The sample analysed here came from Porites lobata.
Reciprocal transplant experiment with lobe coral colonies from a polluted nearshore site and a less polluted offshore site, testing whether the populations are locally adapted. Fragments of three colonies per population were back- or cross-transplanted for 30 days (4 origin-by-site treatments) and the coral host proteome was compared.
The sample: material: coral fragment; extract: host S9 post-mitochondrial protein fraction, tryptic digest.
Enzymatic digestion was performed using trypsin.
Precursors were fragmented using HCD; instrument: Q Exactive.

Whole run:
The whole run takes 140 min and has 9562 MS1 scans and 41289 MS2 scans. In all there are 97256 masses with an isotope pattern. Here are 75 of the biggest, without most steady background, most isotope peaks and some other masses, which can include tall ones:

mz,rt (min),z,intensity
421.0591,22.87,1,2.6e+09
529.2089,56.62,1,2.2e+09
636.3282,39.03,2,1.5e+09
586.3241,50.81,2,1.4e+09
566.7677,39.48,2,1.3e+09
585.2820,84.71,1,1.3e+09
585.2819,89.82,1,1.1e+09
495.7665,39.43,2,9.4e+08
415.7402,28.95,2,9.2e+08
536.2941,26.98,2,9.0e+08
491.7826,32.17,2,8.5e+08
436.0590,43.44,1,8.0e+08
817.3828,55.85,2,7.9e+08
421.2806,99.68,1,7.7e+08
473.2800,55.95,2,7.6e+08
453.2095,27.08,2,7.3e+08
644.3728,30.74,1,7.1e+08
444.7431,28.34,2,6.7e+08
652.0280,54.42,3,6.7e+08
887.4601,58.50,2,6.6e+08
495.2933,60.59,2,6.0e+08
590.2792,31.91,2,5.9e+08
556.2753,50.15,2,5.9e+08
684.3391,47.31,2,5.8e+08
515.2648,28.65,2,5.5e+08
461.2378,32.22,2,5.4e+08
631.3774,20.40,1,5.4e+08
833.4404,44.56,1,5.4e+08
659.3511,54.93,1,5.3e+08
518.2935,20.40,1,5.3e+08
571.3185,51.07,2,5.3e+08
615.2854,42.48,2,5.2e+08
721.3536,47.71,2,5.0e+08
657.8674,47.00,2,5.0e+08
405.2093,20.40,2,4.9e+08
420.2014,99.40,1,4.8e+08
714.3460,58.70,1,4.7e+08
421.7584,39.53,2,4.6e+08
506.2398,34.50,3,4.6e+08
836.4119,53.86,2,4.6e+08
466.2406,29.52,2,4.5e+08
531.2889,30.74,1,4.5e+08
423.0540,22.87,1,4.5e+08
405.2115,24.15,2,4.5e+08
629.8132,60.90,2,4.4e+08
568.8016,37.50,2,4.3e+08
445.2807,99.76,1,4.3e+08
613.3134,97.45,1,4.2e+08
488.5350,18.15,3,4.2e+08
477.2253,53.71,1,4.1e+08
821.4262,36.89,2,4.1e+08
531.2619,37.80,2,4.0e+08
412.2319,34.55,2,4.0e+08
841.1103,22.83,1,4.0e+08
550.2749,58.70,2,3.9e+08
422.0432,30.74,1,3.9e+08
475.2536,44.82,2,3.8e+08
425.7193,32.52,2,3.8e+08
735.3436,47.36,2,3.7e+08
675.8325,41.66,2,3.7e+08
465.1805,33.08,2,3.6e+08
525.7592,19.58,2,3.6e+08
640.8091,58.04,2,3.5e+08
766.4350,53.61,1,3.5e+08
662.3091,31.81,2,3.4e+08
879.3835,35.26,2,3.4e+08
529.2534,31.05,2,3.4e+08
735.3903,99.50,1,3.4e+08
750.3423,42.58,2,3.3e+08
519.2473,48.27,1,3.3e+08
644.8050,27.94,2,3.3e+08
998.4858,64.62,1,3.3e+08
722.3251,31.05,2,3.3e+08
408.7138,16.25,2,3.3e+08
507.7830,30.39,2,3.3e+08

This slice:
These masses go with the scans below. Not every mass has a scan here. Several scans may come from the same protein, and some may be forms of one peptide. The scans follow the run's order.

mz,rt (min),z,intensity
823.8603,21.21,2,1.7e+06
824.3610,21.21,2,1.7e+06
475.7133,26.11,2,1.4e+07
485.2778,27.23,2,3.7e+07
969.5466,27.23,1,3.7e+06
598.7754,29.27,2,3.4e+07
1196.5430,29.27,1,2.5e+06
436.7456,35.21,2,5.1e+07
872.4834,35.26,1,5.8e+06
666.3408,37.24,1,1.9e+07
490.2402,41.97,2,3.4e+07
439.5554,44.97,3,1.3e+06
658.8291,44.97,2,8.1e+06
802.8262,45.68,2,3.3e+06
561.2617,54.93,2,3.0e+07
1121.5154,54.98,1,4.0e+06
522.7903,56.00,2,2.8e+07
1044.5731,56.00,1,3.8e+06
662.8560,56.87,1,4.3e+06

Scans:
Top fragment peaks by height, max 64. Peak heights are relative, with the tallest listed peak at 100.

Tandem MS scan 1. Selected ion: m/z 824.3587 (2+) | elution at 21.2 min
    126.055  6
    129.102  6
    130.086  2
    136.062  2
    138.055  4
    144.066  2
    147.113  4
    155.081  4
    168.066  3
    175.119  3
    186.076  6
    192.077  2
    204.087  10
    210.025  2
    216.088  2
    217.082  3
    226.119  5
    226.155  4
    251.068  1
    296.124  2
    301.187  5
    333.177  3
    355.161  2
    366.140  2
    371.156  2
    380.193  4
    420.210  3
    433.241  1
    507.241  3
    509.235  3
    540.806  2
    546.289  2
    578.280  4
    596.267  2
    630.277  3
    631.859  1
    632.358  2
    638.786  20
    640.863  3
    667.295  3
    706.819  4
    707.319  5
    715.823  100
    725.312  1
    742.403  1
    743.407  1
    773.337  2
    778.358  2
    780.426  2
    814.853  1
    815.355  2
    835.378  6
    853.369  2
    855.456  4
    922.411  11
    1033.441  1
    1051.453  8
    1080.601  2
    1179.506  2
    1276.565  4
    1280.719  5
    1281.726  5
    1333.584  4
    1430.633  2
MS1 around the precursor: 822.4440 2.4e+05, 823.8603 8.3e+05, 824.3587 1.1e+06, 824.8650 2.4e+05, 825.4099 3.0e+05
Ion assignments: {"147.11": "y1+ +K", "333.18": "y3+ +GE", "420.21": "y4+ +S", "507.24": "y5+ +S", "578.28": "y6+ +A", "707.32": "y7+ +E", "778.36": "y8+ +A", "835.38": "y9+ +G", "922.41": "y10+ +S", "1051.45": "y11+ +E", "1179.51": "y12+ +Q", "1276.57": "y13+ +P", "638.79": "y13++", "1333.58": "y14+ +G", "667.30": "y14++", "1430.63": "y15+ +P", "715.82": "y15++", "773.34": "y16++ +D", "217.08": "b2+ +TD", "371.16": "b4+ +PG", "596.27": "b6+ +PQ", "725.31": "b7+ +E", "129.10": "y1-H2O+", "130.09": "y1-NH3+", "1033.44": "y11-H2O+", "630.28": "y13-NH3++", "706.82": "y15-H2O++", "296.12": "b3-H2O+", "814.85": "prec-H2O++", "155.08": "internal PG", "226.12": "internal PQ", "355.16": "internal PQE", "380.19": "internal PGPQ", "509.24": "internal PGPQE", "815.36": "prec-H2O++ 13C"}
Candidates: {"TDPGPQESGAEASSGEK picked at isotope +1": "fairly high, 90%"}
Source protein: Ubiquinone biosynthesis protein (PLOB_00049753, A0ABN8PYV6)

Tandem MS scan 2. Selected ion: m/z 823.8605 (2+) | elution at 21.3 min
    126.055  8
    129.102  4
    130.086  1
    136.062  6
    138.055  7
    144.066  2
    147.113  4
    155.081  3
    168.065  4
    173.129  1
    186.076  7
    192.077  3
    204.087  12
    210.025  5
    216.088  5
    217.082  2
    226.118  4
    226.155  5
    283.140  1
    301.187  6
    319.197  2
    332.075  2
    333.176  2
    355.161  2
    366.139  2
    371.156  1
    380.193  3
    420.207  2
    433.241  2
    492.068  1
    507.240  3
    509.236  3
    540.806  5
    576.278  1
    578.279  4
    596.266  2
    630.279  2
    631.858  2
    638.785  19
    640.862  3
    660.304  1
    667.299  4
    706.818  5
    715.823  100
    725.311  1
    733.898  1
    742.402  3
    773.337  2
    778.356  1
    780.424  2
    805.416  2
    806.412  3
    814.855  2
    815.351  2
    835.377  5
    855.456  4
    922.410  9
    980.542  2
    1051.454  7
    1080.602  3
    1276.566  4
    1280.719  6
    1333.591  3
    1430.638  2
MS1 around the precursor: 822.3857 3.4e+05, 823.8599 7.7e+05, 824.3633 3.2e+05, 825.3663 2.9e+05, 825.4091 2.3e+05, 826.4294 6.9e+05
Ion assignments: {"147.11": "y1+ +K", "333.18": "y3+ +GE", "420.21": "y4+ +S", "507.24": "y5+ +S", "578.28": "y6+ +A", "778.36": "y8+ +AE", "835.38": "y9+ +G", "922.41": "y10+ +S", "1051.45": "y11+ +E", "1276.57": "y13+ +PQ", "638.79": "y13++", "1333.59": "y14+ +G", "667.30": "y14++", "1430.64": "y15+ +P", "715.82": "y15++", "773.34": "y16++ +D", "217.08": "b2+ +TD", "371.16": "b4+ +PG", "596.27": "b6+ +PQ", "725.31": "b7+ +E", "129.10": "y1-H2O+", "130.09": "y1-NH3+", "706.82": "y15-H2O++", "814.86": "prec-H2O++", "815.35": "prec-NH3++", "155.08": "internal PG", "226.12": "internal PQ", "283.14": "internal GPQ", "355.16": "internal PQE", "380.19": "internal PGPQ", "509.24": "internal PGPQE"}
Candidates: {"TDPGPQESGAEASSGEK": "high, 99%"}
Source protein: Ubiquinone biosynthesis protein (PLOB_00049753, A0ABN8PYV6)

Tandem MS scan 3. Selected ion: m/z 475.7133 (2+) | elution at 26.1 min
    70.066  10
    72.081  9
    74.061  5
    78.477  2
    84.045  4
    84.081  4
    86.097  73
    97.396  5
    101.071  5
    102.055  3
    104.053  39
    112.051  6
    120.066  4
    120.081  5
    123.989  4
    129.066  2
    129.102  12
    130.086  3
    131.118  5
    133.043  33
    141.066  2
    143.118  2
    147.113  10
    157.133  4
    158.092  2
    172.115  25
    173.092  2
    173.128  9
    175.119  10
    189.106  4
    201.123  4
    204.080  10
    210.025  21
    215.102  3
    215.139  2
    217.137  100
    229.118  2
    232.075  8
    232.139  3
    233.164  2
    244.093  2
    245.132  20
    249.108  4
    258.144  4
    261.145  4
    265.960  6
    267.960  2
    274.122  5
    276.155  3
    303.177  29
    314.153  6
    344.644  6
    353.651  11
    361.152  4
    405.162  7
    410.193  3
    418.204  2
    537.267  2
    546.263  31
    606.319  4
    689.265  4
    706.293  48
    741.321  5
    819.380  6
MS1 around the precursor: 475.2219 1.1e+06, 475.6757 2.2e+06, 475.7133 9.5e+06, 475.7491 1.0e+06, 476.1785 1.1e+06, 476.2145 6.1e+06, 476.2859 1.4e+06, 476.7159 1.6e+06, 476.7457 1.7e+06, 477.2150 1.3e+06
Ion assignments: {"175.12": "y1+ +R", "232.14": "y2+ +G", "303.18": "y3+ +A", "418.20": "y4+ +D", "546.26": "y6+ +AG", "706.29": "y7+ +C[+57.0215]", "353.65": "y7++", "819.38": "y8+ +L", "410.19": "y8++", "245.13": "b2+ +ML", "405.16": "b3+ +C[+57.0215]", "158.09": "y1-NH3+", "689.27": "y7-NH3+", "344.64": "y7-H2O++", "217.14": "a2+", "101.07": "internal AG-CO", "129.07": "internal AG", "204.08": "internal C[+57.0215]A-CO", "232.08": "internal C[+57.0215]A", "244.09": "internal AGD", "274.12": "internal LC[+57.0215]", "86.10": "imm L/I", "104.05": "imm M", "133.04": "imm C(cam)"}
Candidates: {"MLC[+57.0215]AGDAGR": "high, 99%"}
Source protein: Peptidase S1 domain-containing protein (PLOB_00016572, A0ABN8MT46)

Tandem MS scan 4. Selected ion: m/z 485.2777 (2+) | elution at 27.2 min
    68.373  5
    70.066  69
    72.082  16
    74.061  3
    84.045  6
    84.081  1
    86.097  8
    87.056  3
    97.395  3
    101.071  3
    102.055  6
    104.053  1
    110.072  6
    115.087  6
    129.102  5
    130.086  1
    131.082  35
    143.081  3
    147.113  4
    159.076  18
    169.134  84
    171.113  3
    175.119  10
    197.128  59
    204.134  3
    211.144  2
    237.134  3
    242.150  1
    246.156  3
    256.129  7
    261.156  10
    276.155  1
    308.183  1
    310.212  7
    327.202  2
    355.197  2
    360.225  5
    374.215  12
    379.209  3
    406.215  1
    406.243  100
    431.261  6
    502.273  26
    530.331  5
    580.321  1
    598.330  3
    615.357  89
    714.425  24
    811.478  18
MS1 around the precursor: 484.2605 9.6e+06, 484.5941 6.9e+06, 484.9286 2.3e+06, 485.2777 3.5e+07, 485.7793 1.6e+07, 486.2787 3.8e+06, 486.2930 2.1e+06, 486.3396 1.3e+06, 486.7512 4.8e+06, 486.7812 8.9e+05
Ion assignments: {"175.12": "y1+ +R", "246.16": "y2+ +A", "374.22": "y3+ +Q", "502.27": "y4+ +Q", "615.36": "y5+ +L", "308.18": "y5++", "714.43": "y6+ +V", "811.48": "y7+ +P", "406.24": "y7++", "159.08": "b2+ +SA", "256.13": "b3+ +P", "355.20": "b4+ +V", "598.33": "y5-NH3+", "131.08": "a2+", "327.20": "a4+", "169.13": "internal PV-CO", "197.13": "internal PV", "242.15": "internal LQ", "310.21": "internal PVL", "70.07": "imm P", "72.08": "imm V", "84.05": "imm Q-NH3", "86.10": "imm L/I", "101.07": "imm Q"}
Candidates: {"SAPVLQQAR": "high, 99%"}
Source protein: Peptidase S1 domain-containing protein (PLOB_00016572, A0ABN8MT46)

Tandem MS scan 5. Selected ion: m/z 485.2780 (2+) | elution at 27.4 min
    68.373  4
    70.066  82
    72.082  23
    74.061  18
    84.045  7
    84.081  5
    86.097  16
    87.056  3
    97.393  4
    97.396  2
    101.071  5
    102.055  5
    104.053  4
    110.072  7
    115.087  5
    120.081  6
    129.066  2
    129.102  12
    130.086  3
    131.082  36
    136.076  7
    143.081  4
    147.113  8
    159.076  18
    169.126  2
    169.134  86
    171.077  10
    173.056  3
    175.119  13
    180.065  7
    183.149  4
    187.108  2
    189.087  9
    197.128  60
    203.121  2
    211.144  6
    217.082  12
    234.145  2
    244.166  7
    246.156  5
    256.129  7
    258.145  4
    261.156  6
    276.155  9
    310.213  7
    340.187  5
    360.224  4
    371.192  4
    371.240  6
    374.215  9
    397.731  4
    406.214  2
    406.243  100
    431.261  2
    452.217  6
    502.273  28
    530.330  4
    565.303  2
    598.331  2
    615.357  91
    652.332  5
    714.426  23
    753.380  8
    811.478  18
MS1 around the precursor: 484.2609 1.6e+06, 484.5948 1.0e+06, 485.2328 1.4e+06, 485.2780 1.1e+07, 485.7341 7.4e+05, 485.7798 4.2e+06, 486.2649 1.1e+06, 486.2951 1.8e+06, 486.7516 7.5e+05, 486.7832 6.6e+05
Same precursor as scan 4 and at about the same time. The peaks in common include scan 4's y1+, y2+, y3+, y4+, y5+, y6+, y7+ and y7++.
Ion assignments: {"175.12": "y1+ +R", "246.16": "y2+ +A", "374.22": "y3+ +Q", "502.27": "y4+ +Q", "615.36": "y5+ +L", "714.43": "y6+ +V", "811.48": "y7+ +P", "406.24": "y7++", "159.08": "b2+ +SA", "256.13": "b3+ +P", "598.33": "y5-NH3+", "397.73": "y7-NH3++", "131.08": "a2+", "169.13": "internal PV-CO", "197.13": "internal PV", "310.21": "internal PVL", "70.07": "imm P", "72.08": "imm V", "84.05": "imm Q-NH3", "86.10": "imm L/I", "101.07": "imm Q"}
Candidates: {"SAPVLQQAR": "high, 99%"}
Source protein: Peptidase S1 domain-containing protein (PLOB_00016572, A0ABN8MT46)

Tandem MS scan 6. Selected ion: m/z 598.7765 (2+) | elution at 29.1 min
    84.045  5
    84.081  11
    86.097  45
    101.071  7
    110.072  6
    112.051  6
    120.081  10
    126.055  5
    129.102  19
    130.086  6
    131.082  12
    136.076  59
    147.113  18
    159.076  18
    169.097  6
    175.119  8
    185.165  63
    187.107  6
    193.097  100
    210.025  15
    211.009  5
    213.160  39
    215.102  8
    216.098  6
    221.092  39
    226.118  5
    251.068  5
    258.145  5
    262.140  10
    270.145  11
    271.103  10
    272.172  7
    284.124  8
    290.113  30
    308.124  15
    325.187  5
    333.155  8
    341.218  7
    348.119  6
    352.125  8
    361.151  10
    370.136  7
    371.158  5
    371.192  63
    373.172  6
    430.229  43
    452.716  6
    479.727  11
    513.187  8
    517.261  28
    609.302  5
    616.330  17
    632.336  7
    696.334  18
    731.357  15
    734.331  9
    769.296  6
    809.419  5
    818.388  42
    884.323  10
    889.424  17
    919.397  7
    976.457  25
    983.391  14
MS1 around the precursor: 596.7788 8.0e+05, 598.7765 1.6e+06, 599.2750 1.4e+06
Ion assignments: {"147.11": "y1+ +K", "262.14": "y2+ +D", "430.23": "y4+ +PA", "517.26": "y5+ +S", "616.33": "y6+ +V", "731.36": "y7+ +D", "818.39": "y8+ +S", "889.42": "y9+ +A", "976.46": "y10+ +S", "221.09": "b2+ +GY", "308.12": "b3+ +S", "129.10": "y1-H2O+", "130.09": "y1-NH3+", "479.73": "y10-H2O++", "290.11": "b3-H2O+", "361.15": "b4-H2O+", "193.10": "a2+", "131.08": "internal SA-CO", "159.08": "internal SA", "169.10": "internal PA", "187.11": "internal VS", "215.10": "internal DV", "284.12": "internal PAD", "371.16": "internal SPAD", "373.17": "internal ASDV", "84.08": "imm K-NH3", "136.08": "imm Y"}
Candidates: {"GYSASDVSPADK": "high, 99%"}
Source protein: Neurexin-4 (PLOB_00044579, A0ABN8PK57)

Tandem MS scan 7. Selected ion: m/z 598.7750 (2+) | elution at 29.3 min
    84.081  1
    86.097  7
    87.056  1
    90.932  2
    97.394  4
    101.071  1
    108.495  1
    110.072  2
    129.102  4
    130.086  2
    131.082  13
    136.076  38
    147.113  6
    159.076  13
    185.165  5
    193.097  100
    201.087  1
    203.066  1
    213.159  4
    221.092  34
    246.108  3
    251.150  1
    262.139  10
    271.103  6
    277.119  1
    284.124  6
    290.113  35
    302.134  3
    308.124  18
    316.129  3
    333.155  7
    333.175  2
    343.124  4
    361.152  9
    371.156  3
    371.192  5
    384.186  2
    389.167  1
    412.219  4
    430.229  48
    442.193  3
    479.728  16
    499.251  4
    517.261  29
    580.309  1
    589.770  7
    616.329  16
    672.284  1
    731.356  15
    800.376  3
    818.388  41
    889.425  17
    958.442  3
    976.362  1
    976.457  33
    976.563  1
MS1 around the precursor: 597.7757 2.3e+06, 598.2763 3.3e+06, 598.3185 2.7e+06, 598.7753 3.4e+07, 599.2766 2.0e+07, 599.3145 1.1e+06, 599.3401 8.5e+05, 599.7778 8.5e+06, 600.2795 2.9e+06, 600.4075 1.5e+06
Same precursor as scan 6 and at about the same time. The peaks in common include that scan's y2+, y4+, y5+, y6+, y7+, y8+, y9+ and y10+.
Ion assignments: {"147.11": "y1+ +K", "262.14": "y2+ +D", "333.18": "y3+ +A", "430.23": "y4+ +P", "517.26": "y5+ +S", "616.33": "y6+ +V", "731.36": "y7+ +D", "818.39": "y8+ +S", "889.43": "y9+ +A", "976.46": "y10+ +S", "221.09": "b2+ +GY", "308.12": "b3+ +S", "129.10": "y1-H2O+", "130.09": "y1-NH3+", "412.22": "y4-H2O+", "499.25": "y5-H2O+", "800.38": "y8-H2O+", "958.44": "y10-H2O+", "479.73": "y10-H2O++", "290.11": "b3-H2O+", "361.15": "b4-H2O+", "193.10": "a2+", "589.77": "prec-H2O++", "131.08": "internal SA-CO", "159.08": "internal SA", "203.07": "internal SD", "246.11": "internal SAS", "284.12": "internal PAD", "302.13": "internal SDV", "371.16": "internal SPAD", "389.17": "internal SDVS", "84.08": "imm K-NH3", "136.08": "imm Y"}
Candidates: {"GYSASDVSPADK": "high, 99%"}
Source protein: Neurexin-4 (PLOB_00044579, A0ABN8PK57)

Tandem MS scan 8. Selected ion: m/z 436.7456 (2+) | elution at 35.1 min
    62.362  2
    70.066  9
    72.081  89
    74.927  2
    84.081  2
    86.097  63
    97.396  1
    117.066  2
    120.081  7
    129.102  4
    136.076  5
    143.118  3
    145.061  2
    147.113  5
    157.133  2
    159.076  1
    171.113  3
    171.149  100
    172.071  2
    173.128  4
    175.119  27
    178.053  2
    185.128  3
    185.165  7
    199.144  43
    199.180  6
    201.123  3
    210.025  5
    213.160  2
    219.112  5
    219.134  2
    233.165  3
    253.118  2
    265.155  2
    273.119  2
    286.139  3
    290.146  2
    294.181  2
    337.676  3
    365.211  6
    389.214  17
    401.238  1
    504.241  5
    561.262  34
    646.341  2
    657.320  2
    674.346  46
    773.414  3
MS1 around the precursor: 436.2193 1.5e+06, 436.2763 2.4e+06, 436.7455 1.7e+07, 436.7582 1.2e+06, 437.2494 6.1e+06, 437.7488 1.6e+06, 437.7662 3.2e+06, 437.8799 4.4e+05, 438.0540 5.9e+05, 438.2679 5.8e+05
Ion assignments: {"175.12": "y1+ +R", "290.15": "y2+ +D", "389.21": "y3+ +V", "504.24": "y4+ +D", "561.26": "y5+ +G", "674.35": "y6+ +I", "337.68": "y6++", "773.41": "y7+ +V", "199.14": "b2+ +VV", "273.12": "y2-NH3+", "657.32": "y6-NH3+", "171.15": "a2+", "143.12": "internal IG-CO", "171.11": "internal IG", "185.17": "internal VI-CO", "213.16": "internal VI", "286.14": "internal IGD", "72.08": "imm V", "86.10": "imm L/I"}
Candidates: {"VVIGDVDR": "high, 99%"}
Source protein: Peptidase S1 domain-containing protein (PLOB_00016572, A0ABN8MT46)

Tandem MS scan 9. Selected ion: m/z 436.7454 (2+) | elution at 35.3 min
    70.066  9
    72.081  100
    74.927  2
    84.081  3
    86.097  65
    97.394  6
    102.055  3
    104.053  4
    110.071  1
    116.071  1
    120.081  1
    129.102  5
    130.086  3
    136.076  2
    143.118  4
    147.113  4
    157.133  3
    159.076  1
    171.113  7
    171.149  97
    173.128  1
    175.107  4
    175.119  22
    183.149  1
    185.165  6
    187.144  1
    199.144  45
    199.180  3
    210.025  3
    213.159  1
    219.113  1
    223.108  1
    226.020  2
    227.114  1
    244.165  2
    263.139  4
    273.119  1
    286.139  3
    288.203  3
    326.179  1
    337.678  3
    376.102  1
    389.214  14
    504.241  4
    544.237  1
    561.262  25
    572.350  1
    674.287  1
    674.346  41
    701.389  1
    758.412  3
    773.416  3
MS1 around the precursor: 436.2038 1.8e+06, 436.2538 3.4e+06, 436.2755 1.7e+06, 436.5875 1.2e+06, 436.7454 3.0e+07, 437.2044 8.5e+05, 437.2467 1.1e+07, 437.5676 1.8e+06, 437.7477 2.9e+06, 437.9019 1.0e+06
The same precursor as scan 8 and at about the same time. The peaks in common include that scan's b2+, y1+, y3+, y4+, y5+, y6+, y6++ and y7+.
Ion assignments: {"175.12": "y1+ +R", "389.21": "y3+ +VD", "504.24": "y4+ +D", "561.26": "y5+ +G", "674.35": "y6+ +I", "337.68": "y6++", "773.42": "y7+ +V", "199.14": "b2+ +VV", "273.12": "y2-NH3+", "544.24": "y5-NH3+", "171.15": "a2+", "143.12": "internal IG-CO", "171.11": "internal IG", "185.17": "internal VI-CO", "213.16": "internal VI", "286.14": "internal IGD", "72.08": "imm V", "86.10": "imm L/I"}
Candidates: {"VVIGDVDR": "high, 99%"}
Source protein: Peptidase S1 domain-containing protein (PLOB_00016572, A0ABN8MT46)

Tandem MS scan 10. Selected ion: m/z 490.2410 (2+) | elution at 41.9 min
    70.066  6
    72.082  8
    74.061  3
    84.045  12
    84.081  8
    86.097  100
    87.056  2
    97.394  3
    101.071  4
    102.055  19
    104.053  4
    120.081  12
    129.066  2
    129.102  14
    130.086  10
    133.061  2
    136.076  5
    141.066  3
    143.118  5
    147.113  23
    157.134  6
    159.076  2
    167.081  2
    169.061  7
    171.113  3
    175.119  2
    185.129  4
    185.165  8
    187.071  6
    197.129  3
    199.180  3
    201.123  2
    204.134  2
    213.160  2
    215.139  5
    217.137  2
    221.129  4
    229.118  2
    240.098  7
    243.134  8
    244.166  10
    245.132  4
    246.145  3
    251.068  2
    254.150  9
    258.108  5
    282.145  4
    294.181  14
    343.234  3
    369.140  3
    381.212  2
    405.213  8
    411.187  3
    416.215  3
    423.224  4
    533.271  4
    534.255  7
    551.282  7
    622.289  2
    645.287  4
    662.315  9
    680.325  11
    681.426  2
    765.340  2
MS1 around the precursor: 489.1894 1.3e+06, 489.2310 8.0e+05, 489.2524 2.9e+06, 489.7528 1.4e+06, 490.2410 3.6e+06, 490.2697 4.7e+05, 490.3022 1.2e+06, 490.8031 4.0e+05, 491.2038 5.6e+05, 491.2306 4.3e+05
Ion assignments: {"147.11": "y1+ +K", "294.18": "y2+ +F", "423.22": "y3+ +E", "551.28": "y4+ +Q", "680.33": "y5+ +E", "187.07": "b2+ +EG", "129.10": "y1-H2O+", "130.09": "y1-NH3+", "405.21": "y3-H2O+", "533.27": "y4-H2O+", "534.26": "y4-NH3+", "662.32": "y5-H2O+", "169.06": "b2-H2O+", "282.15": "b3-H2O+", "411.19": "b4-H2O+", "102.06": "a1+", "159.08": "a2+", "143.12": "internal GL-CO", "171.11": "internal GL", "215.14": "internal LE-CO", "240.10": "internal EQ-H2O", "243.13": "internal LE", "258.11": "internal EQ", "84.05": "imm E-H2O", "84.08": "imm K-NH3", "86.10": "imm L/I", "101.07": "imm Q", "120.08": "imm F"}
Candidates: {"EGLEQEFK": "high, 99%"}
Source protein: Peptidase S1 domain-containing protein (PLOB_00016572, A0ABN8MT46)

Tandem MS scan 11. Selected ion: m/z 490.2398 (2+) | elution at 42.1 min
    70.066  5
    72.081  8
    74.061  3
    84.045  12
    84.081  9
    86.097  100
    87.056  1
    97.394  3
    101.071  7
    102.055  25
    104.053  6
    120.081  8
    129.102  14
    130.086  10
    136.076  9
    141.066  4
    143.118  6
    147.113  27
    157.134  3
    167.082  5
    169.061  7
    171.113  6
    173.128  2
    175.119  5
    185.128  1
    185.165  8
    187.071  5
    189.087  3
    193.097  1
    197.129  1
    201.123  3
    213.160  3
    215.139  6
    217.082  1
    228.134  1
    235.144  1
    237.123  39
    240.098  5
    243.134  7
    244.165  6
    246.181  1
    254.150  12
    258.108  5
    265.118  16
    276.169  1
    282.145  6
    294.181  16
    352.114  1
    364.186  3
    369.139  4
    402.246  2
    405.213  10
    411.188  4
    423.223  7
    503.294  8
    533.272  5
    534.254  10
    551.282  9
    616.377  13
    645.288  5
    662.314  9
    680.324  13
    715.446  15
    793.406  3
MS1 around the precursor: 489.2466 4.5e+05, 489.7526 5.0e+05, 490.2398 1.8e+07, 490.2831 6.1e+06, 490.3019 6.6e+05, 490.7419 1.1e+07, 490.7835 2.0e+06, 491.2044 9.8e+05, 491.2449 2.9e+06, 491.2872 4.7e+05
The same precursor as scan 10 and at about the same time. The peaks in common include scan 10's b2+, y1+, y2+, y3+, y4+ and y5+.
Ion assignments: {"147.11": "y1+ +K", "294.18": "y2+ +F", "423.22": "y3+ +E", "551.28": "y4+ +Q", "680.32": "y5+ +E", "793.41": "y6+ +L", "187.07": "b2+ +EG", "129.10": "y1-H2O+", "130.09": "y1-NH3+", "276.17": "y2-H2O+", "405.21": "y3-H2O+", "533.27": "y4-H2O+", "534.25": "y4-NH3+", "662.31": "y5-H2O+", "169.06": "b2-H2O+", "282.15": "b3-H2O+", "411.19": "b4-H2O+", "102.06": "a1+", "143.12": "internal GL-CO", "171.11": "internal GL", "215.14": "internal LE-CO", "240.10": "internal EQ-H2O", "243.13": "internal LE", "258.11": "internal EQ", "84.05": "imm E-H2O", "84.08": "imm K-NH3", "86.10": "imm L/I", "101.07": "imm Q", "120.08": "imm F"}
Candidates: {"EGLEQEFK": "high, 99%"}
Source protein: Peptidase S1 domain-containing protein (PLOB_00016572, A0ABN8MT46)
Likely interfering peptide: TYVLTVQR (2+, m/z 490.28): y1+ 175.12, b2+ 265.12, b3+ 364.19, y3+ 402.25, y4+ 503.29, y5+ 616.38, y6+ 715.45

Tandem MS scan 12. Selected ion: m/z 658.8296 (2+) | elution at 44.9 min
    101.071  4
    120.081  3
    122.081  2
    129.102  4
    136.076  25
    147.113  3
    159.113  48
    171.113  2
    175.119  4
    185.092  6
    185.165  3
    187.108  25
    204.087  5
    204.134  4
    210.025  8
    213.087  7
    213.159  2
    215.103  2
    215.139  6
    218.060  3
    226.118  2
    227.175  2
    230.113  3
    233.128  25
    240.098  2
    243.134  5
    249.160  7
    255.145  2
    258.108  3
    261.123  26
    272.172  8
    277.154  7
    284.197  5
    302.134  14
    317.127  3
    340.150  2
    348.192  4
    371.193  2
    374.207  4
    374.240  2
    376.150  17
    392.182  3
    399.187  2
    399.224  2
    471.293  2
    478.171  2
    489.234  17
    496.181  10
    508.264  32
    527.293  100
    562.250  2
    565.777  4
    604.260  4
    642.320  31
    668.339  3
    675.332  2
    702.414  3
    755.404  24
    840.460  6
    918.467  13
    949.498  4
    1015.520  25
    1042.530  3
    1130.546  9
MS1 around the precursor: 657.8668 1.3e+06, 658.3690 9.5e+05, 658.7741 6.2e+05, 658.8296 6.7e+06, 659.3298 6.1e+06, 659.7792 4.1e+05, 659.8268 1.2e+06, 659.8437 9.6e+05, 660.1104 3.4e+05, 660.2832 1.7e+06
Ion assignments: {"175.12": "y1+ +R", "272.17": "y2+ +P", "527.29": "y5+ +PSA", "642.32": "y6+ +D", "755.40": "y7+ +I", "918.47": "y8+ +Y", "1015.52": "y9+ +P", "508.26": "y9++", "1130.55": "y10+ +D", "565.78": "y10++", "187.11": "b2+ +SV", "302.13": "b3+ +D", "399.19": "b4+ +P", "562.25": "b5+ +Y", "675.33": "b6+ +I", "255.15": "y2-NH3+", "159.11": "a2+", "371.19": "a4+", "185.09": "internal PS", "213.09": "internal DP", "215.10": "internal VD", "233.13": "internal PY-CO", "249.16": "internal YI-CO", "261.12": "internal PY", "277.15": "internal YI", "374.21": "internal PYI", "376.15": "internal DPY", "392.18": "internal YID", "489.23": "internal DPYI", "136.08": "imm Y"}
Candidates: {"SVDPYIDPSAPR": "high, 99%"}
Source protein: Neurexin-4 (PLOB_00044579, A0ABN8PK57)

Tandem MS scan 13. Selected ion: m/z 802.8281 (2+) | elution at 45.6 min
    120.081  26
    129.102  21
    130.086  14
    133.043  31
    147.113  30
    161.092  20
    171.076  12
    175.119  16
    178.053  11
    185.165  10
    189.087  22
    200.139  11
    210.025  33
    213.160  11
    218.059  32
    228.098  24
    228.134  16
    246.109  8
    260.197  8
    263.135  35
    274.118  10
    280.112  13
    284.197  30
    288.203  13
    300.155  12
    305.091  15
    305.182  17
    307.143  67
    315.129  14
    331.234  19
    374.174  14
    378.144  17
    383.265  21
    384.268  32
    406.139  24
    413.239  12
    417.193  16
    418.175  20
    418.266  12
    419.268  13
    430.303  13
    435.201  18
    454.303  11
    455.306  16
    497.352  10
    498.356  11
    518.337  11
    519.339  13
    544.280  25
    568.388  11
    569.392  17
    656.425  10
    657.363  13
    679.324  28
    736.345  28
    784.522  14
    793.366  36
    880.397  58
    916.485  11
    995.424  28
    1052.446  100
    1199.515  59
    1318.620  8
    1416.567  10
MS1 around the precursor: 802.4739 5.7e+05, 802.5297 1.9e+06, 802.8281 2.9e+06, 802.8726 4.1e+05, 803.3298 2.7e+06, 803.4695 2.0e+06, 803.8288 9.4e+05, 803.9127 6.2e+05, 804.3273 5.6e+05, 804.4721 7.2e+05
Ion assignments: {"147.11": "y1+ +K", "307.14": "y2+ +C[+57.0215]", "435.20": "y3+ +Q", "679.32": "y5+ +PF", "736.35": "y6+ +G", "793.37": "y7+ +G", "880.40": "y8+ +S", "995.42": "y9+ +D", "1052.45": "y10+ +G", "1199.52": "y11+ +F", "1416.57": "y13+ +GC[+57.0215]", "189.09": "b2+ +TS", "246.11": "b3+ +G", "406.14": "b4+ +C[+57.0215]", "129.10": "y1-H2O+", "130.09": "y1-NH3+", "417.19": "y3-H2O+", "418.18": "y3-NH3+", "171.08": "b2-H2O+", "228.10": "b3-H2O+", "161.09": "a2+", "378.14": "a4+", "218.06": "internal GC[+57.0215]", "305.09": "internal SGC[+57.0215]", "120.08": "imm F", "133.04": "imm C(cam)"}
Candidates: {"TSGC[+57.0215]FGDSGGPFQC[+57.0215]K": "high, 99%"}
Source protein: Peptidase S1 domain-containing protein (PLOB_00016572, A0ABN8MT46)

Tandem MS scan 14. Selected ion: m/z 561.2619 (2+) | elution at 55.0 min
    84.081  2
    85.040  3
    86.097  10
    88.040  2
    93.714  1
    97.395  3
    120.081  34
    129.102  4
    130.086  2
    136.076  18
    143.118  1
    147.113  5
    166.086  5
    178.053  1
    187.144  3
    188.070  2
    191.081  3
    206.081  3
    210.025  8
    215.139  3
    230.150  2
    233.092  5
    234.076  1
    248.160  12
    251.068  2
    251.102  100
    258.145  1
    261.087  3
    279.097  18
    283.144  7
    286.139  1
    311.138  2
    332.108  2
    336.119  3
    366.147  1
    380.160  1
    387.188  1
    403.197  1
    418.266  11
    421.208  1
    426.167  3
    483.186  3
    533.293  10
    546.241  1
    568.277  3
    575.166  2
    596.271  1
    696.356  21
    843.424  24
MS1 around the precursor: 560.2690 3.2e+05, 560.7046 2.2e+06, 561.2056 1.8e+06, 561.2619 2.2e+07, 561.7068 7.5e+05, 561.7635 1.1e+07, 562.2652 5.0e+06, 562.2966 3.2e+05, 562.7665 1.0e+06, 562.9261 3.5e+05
Ion assignments: {"147.11": "y1+ +K", "248.16": "y2+ +T", "418.27": "y4+ +GI", "533.29": "y5+ +D", "696.36": "y6+ +Y", "843.42": "y7+ +F", "279.10": "b2+ +DY", "426.17": "b3+ +F", "129.10": "y1-H2O+", "130.09": "y1-NH3+", "230.15": "y2-H2O+", "258.15": "y5-H2O++", "261.09": "b2-H2O+", "88.04": "a1+", "251.10": "a2+", "187.14": "internal IT-CO", "215.14": "internal IT", "283.14": "internal YF-CO", "286.14": "internal DGI", "311.14": "internal YF", "336.12": "internal YDG", "387.19": "internal DGIT", "483.19": "internal FYDG", "84.08": "imm K-NH3", "86.10": "imm L/I", "120.08": "imm F", "136.08": "imm Y"}
Candidates: {"DYFYDGITK": "high, 99%"}
Source protein: Neurexin-4 (PLOB_00044579, A0ABN8PK57)

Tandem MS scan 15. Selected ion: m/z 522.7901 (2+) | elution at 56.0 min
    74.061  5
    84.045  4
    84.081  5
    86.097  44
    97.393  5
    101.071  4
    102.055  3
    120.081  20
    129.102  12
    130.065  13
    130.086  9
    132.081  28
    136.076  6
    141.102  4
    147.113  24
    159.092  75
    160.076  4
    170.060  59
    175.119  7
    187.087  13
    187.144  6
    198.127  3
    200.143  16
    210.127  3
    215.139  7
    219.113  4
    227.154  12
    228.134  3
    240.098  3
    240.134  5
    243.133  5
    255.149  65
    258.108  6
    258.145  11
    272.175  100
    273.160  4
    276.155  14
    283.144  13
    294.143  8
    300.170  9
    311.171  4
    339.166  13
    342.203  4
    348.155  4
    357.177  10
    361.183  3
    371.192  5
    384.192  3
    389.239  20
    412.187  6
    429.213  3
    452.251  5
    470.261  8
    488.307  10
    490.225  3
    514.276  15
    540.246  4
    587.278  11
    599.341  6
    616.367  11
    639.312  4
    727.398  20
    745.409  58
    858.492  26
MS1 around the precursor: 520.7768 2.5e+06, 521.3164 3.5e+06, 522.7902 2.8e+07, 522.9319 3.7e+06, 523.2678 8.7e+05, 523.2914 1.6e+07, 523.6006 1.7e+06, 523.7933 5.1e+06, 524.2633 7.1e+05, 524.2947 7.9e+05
Ion assignments: {"147.11": "y1+ +K", "276.16": "y2+ +E", "389.24": "y3+ +L", "488.31": "y4+ +V", "616.37": "y5+ +Q", "745.41": "y6+ +E", "858.49": "y7+ +I", "300.17": "b2+ +WI", "429.21": "b3+ +E", "129.10": "y1-H2O+", "130.09": "y1-NH3+", "258.15": "y2-H2O+", "599.34": "y5-NH3+", "727.40": "y6-H2O+", "540.25": "b4-NH3+", "639.31": "b5-NH3+", "272.18": "a2+", "514.28": "prec-NH3++", "215.14": "internal IE-CO", "228.13": "internal QV", "240.10": "internal EQ-H2O", "243.13": "internal IE", "258.11": "internal EQ", "339.17": "internal EQV-H2O", "342.20": "internal VLE", "357.18": "internal EQV", "371.19": "internal IEQ", "470.26": "internal IEQV", "84.05": "imm E-H2O", "84.08": "imm K-NH3", "86.10": "imm L/I", "101.07": "imm Q", "102.06": "imm E", "159.09": "imm W"}
Candidates: {"WIEQVLEK": "high, 99%"}
Source protein: Peptidase S1 domain-containing protein (PLOB_00016572, A0ABN8MT46)

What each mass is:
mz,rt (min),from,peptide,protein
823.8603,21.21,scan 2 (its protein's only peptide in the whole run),TDPGPQESGAEASSGEK,Ubiquinone biosynthesis protein (A0ABN8PYV6) (rests on one peptide)
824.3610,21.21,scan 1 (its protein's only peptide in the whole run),TDPGPQESGAEASSGEK picked at isotope +1,Ubiquinone biosynthesis protein (A0ABN8PYV6) (rests on one peptide)
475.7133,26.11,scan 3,MLC[+57.0215]AGDAGR,Peptidase S1 domain-containing protein (A0ABN8MT46)
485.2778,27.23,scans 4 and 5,SAPVLQQAR,Peptidase S1 domain-containing protein (A0ABN8MT46)
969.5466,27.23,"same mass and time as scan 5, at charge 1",SAPVLQQAR,Peptidase S1 domain-containing protein (A0ABN8MT46)
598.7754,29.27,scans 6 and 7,GYSASDVSPADK,Neurexin-4 (A0ABN8PK57)
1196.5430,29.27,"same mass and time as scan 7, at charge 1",GYSASDVSPADK,Neurexin-4 (A0ABN8PK57)
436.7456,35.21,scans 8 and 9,VVIGDVDR,Peptidase S1 domain-containing protein (A0ABN8MT46)
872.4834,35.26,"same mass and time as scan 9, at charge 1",VVIGDVDR,Peptidase S1 domain-containing protein (A0ABN8MT46)
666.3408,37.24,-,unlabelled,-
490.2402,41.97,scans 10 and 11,EGLEQEFK,Peptidase S1 domain-containing protein (A0ABN8MT46)
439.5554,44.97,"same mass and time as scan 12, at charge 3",SVDPYIDPSAPR,Neurexin-4 (A0ABN8PK57)
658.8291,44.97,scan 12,SVDPYIDPSAPR,Neurexin-4 (A0ABN8PK57)
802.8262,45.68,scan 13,TSGC[+57.0215]FGDSGGPFQC[+57.0215]K,Peptidase S1 domain-containing protein (A0ABN8MT46)
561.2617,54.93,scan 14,DYFYDGITK,Neurexin-4 (A0ABN8PK57)
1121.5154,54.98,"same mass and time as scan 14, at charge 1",DYFYDGITK,Neurexin-4 (A0ABN8PK57)
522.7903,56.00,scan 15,WIEQVLEK,Peptidase S1 domain-containing protein (A0ABN8MT46)
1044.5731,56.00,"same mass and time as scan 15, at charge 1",WIEQVLEK,Peptidase S1 domain-containing protein (A0ABN8MT46)
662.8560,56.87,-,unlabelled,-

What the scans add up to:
- Scans 3, 4, 5, 8, 9, 10, 11, 13 and 15: 6 peptides of Peptidase S1 domain-containing protein (PLOB_00016572, A0ABN8MT46). These scans cover residues 17-24, 28-35, 102-110, 144-152, 155-169 and 206-213 of its 216 residues.
- Scans 6, 7, 12 and 14: 3 peptides of Neurexin-4 (PLOB_00044579, A0ABN8PK57). These scans cover residues 1001-1021 and 1107-1118 of its 1133 residues.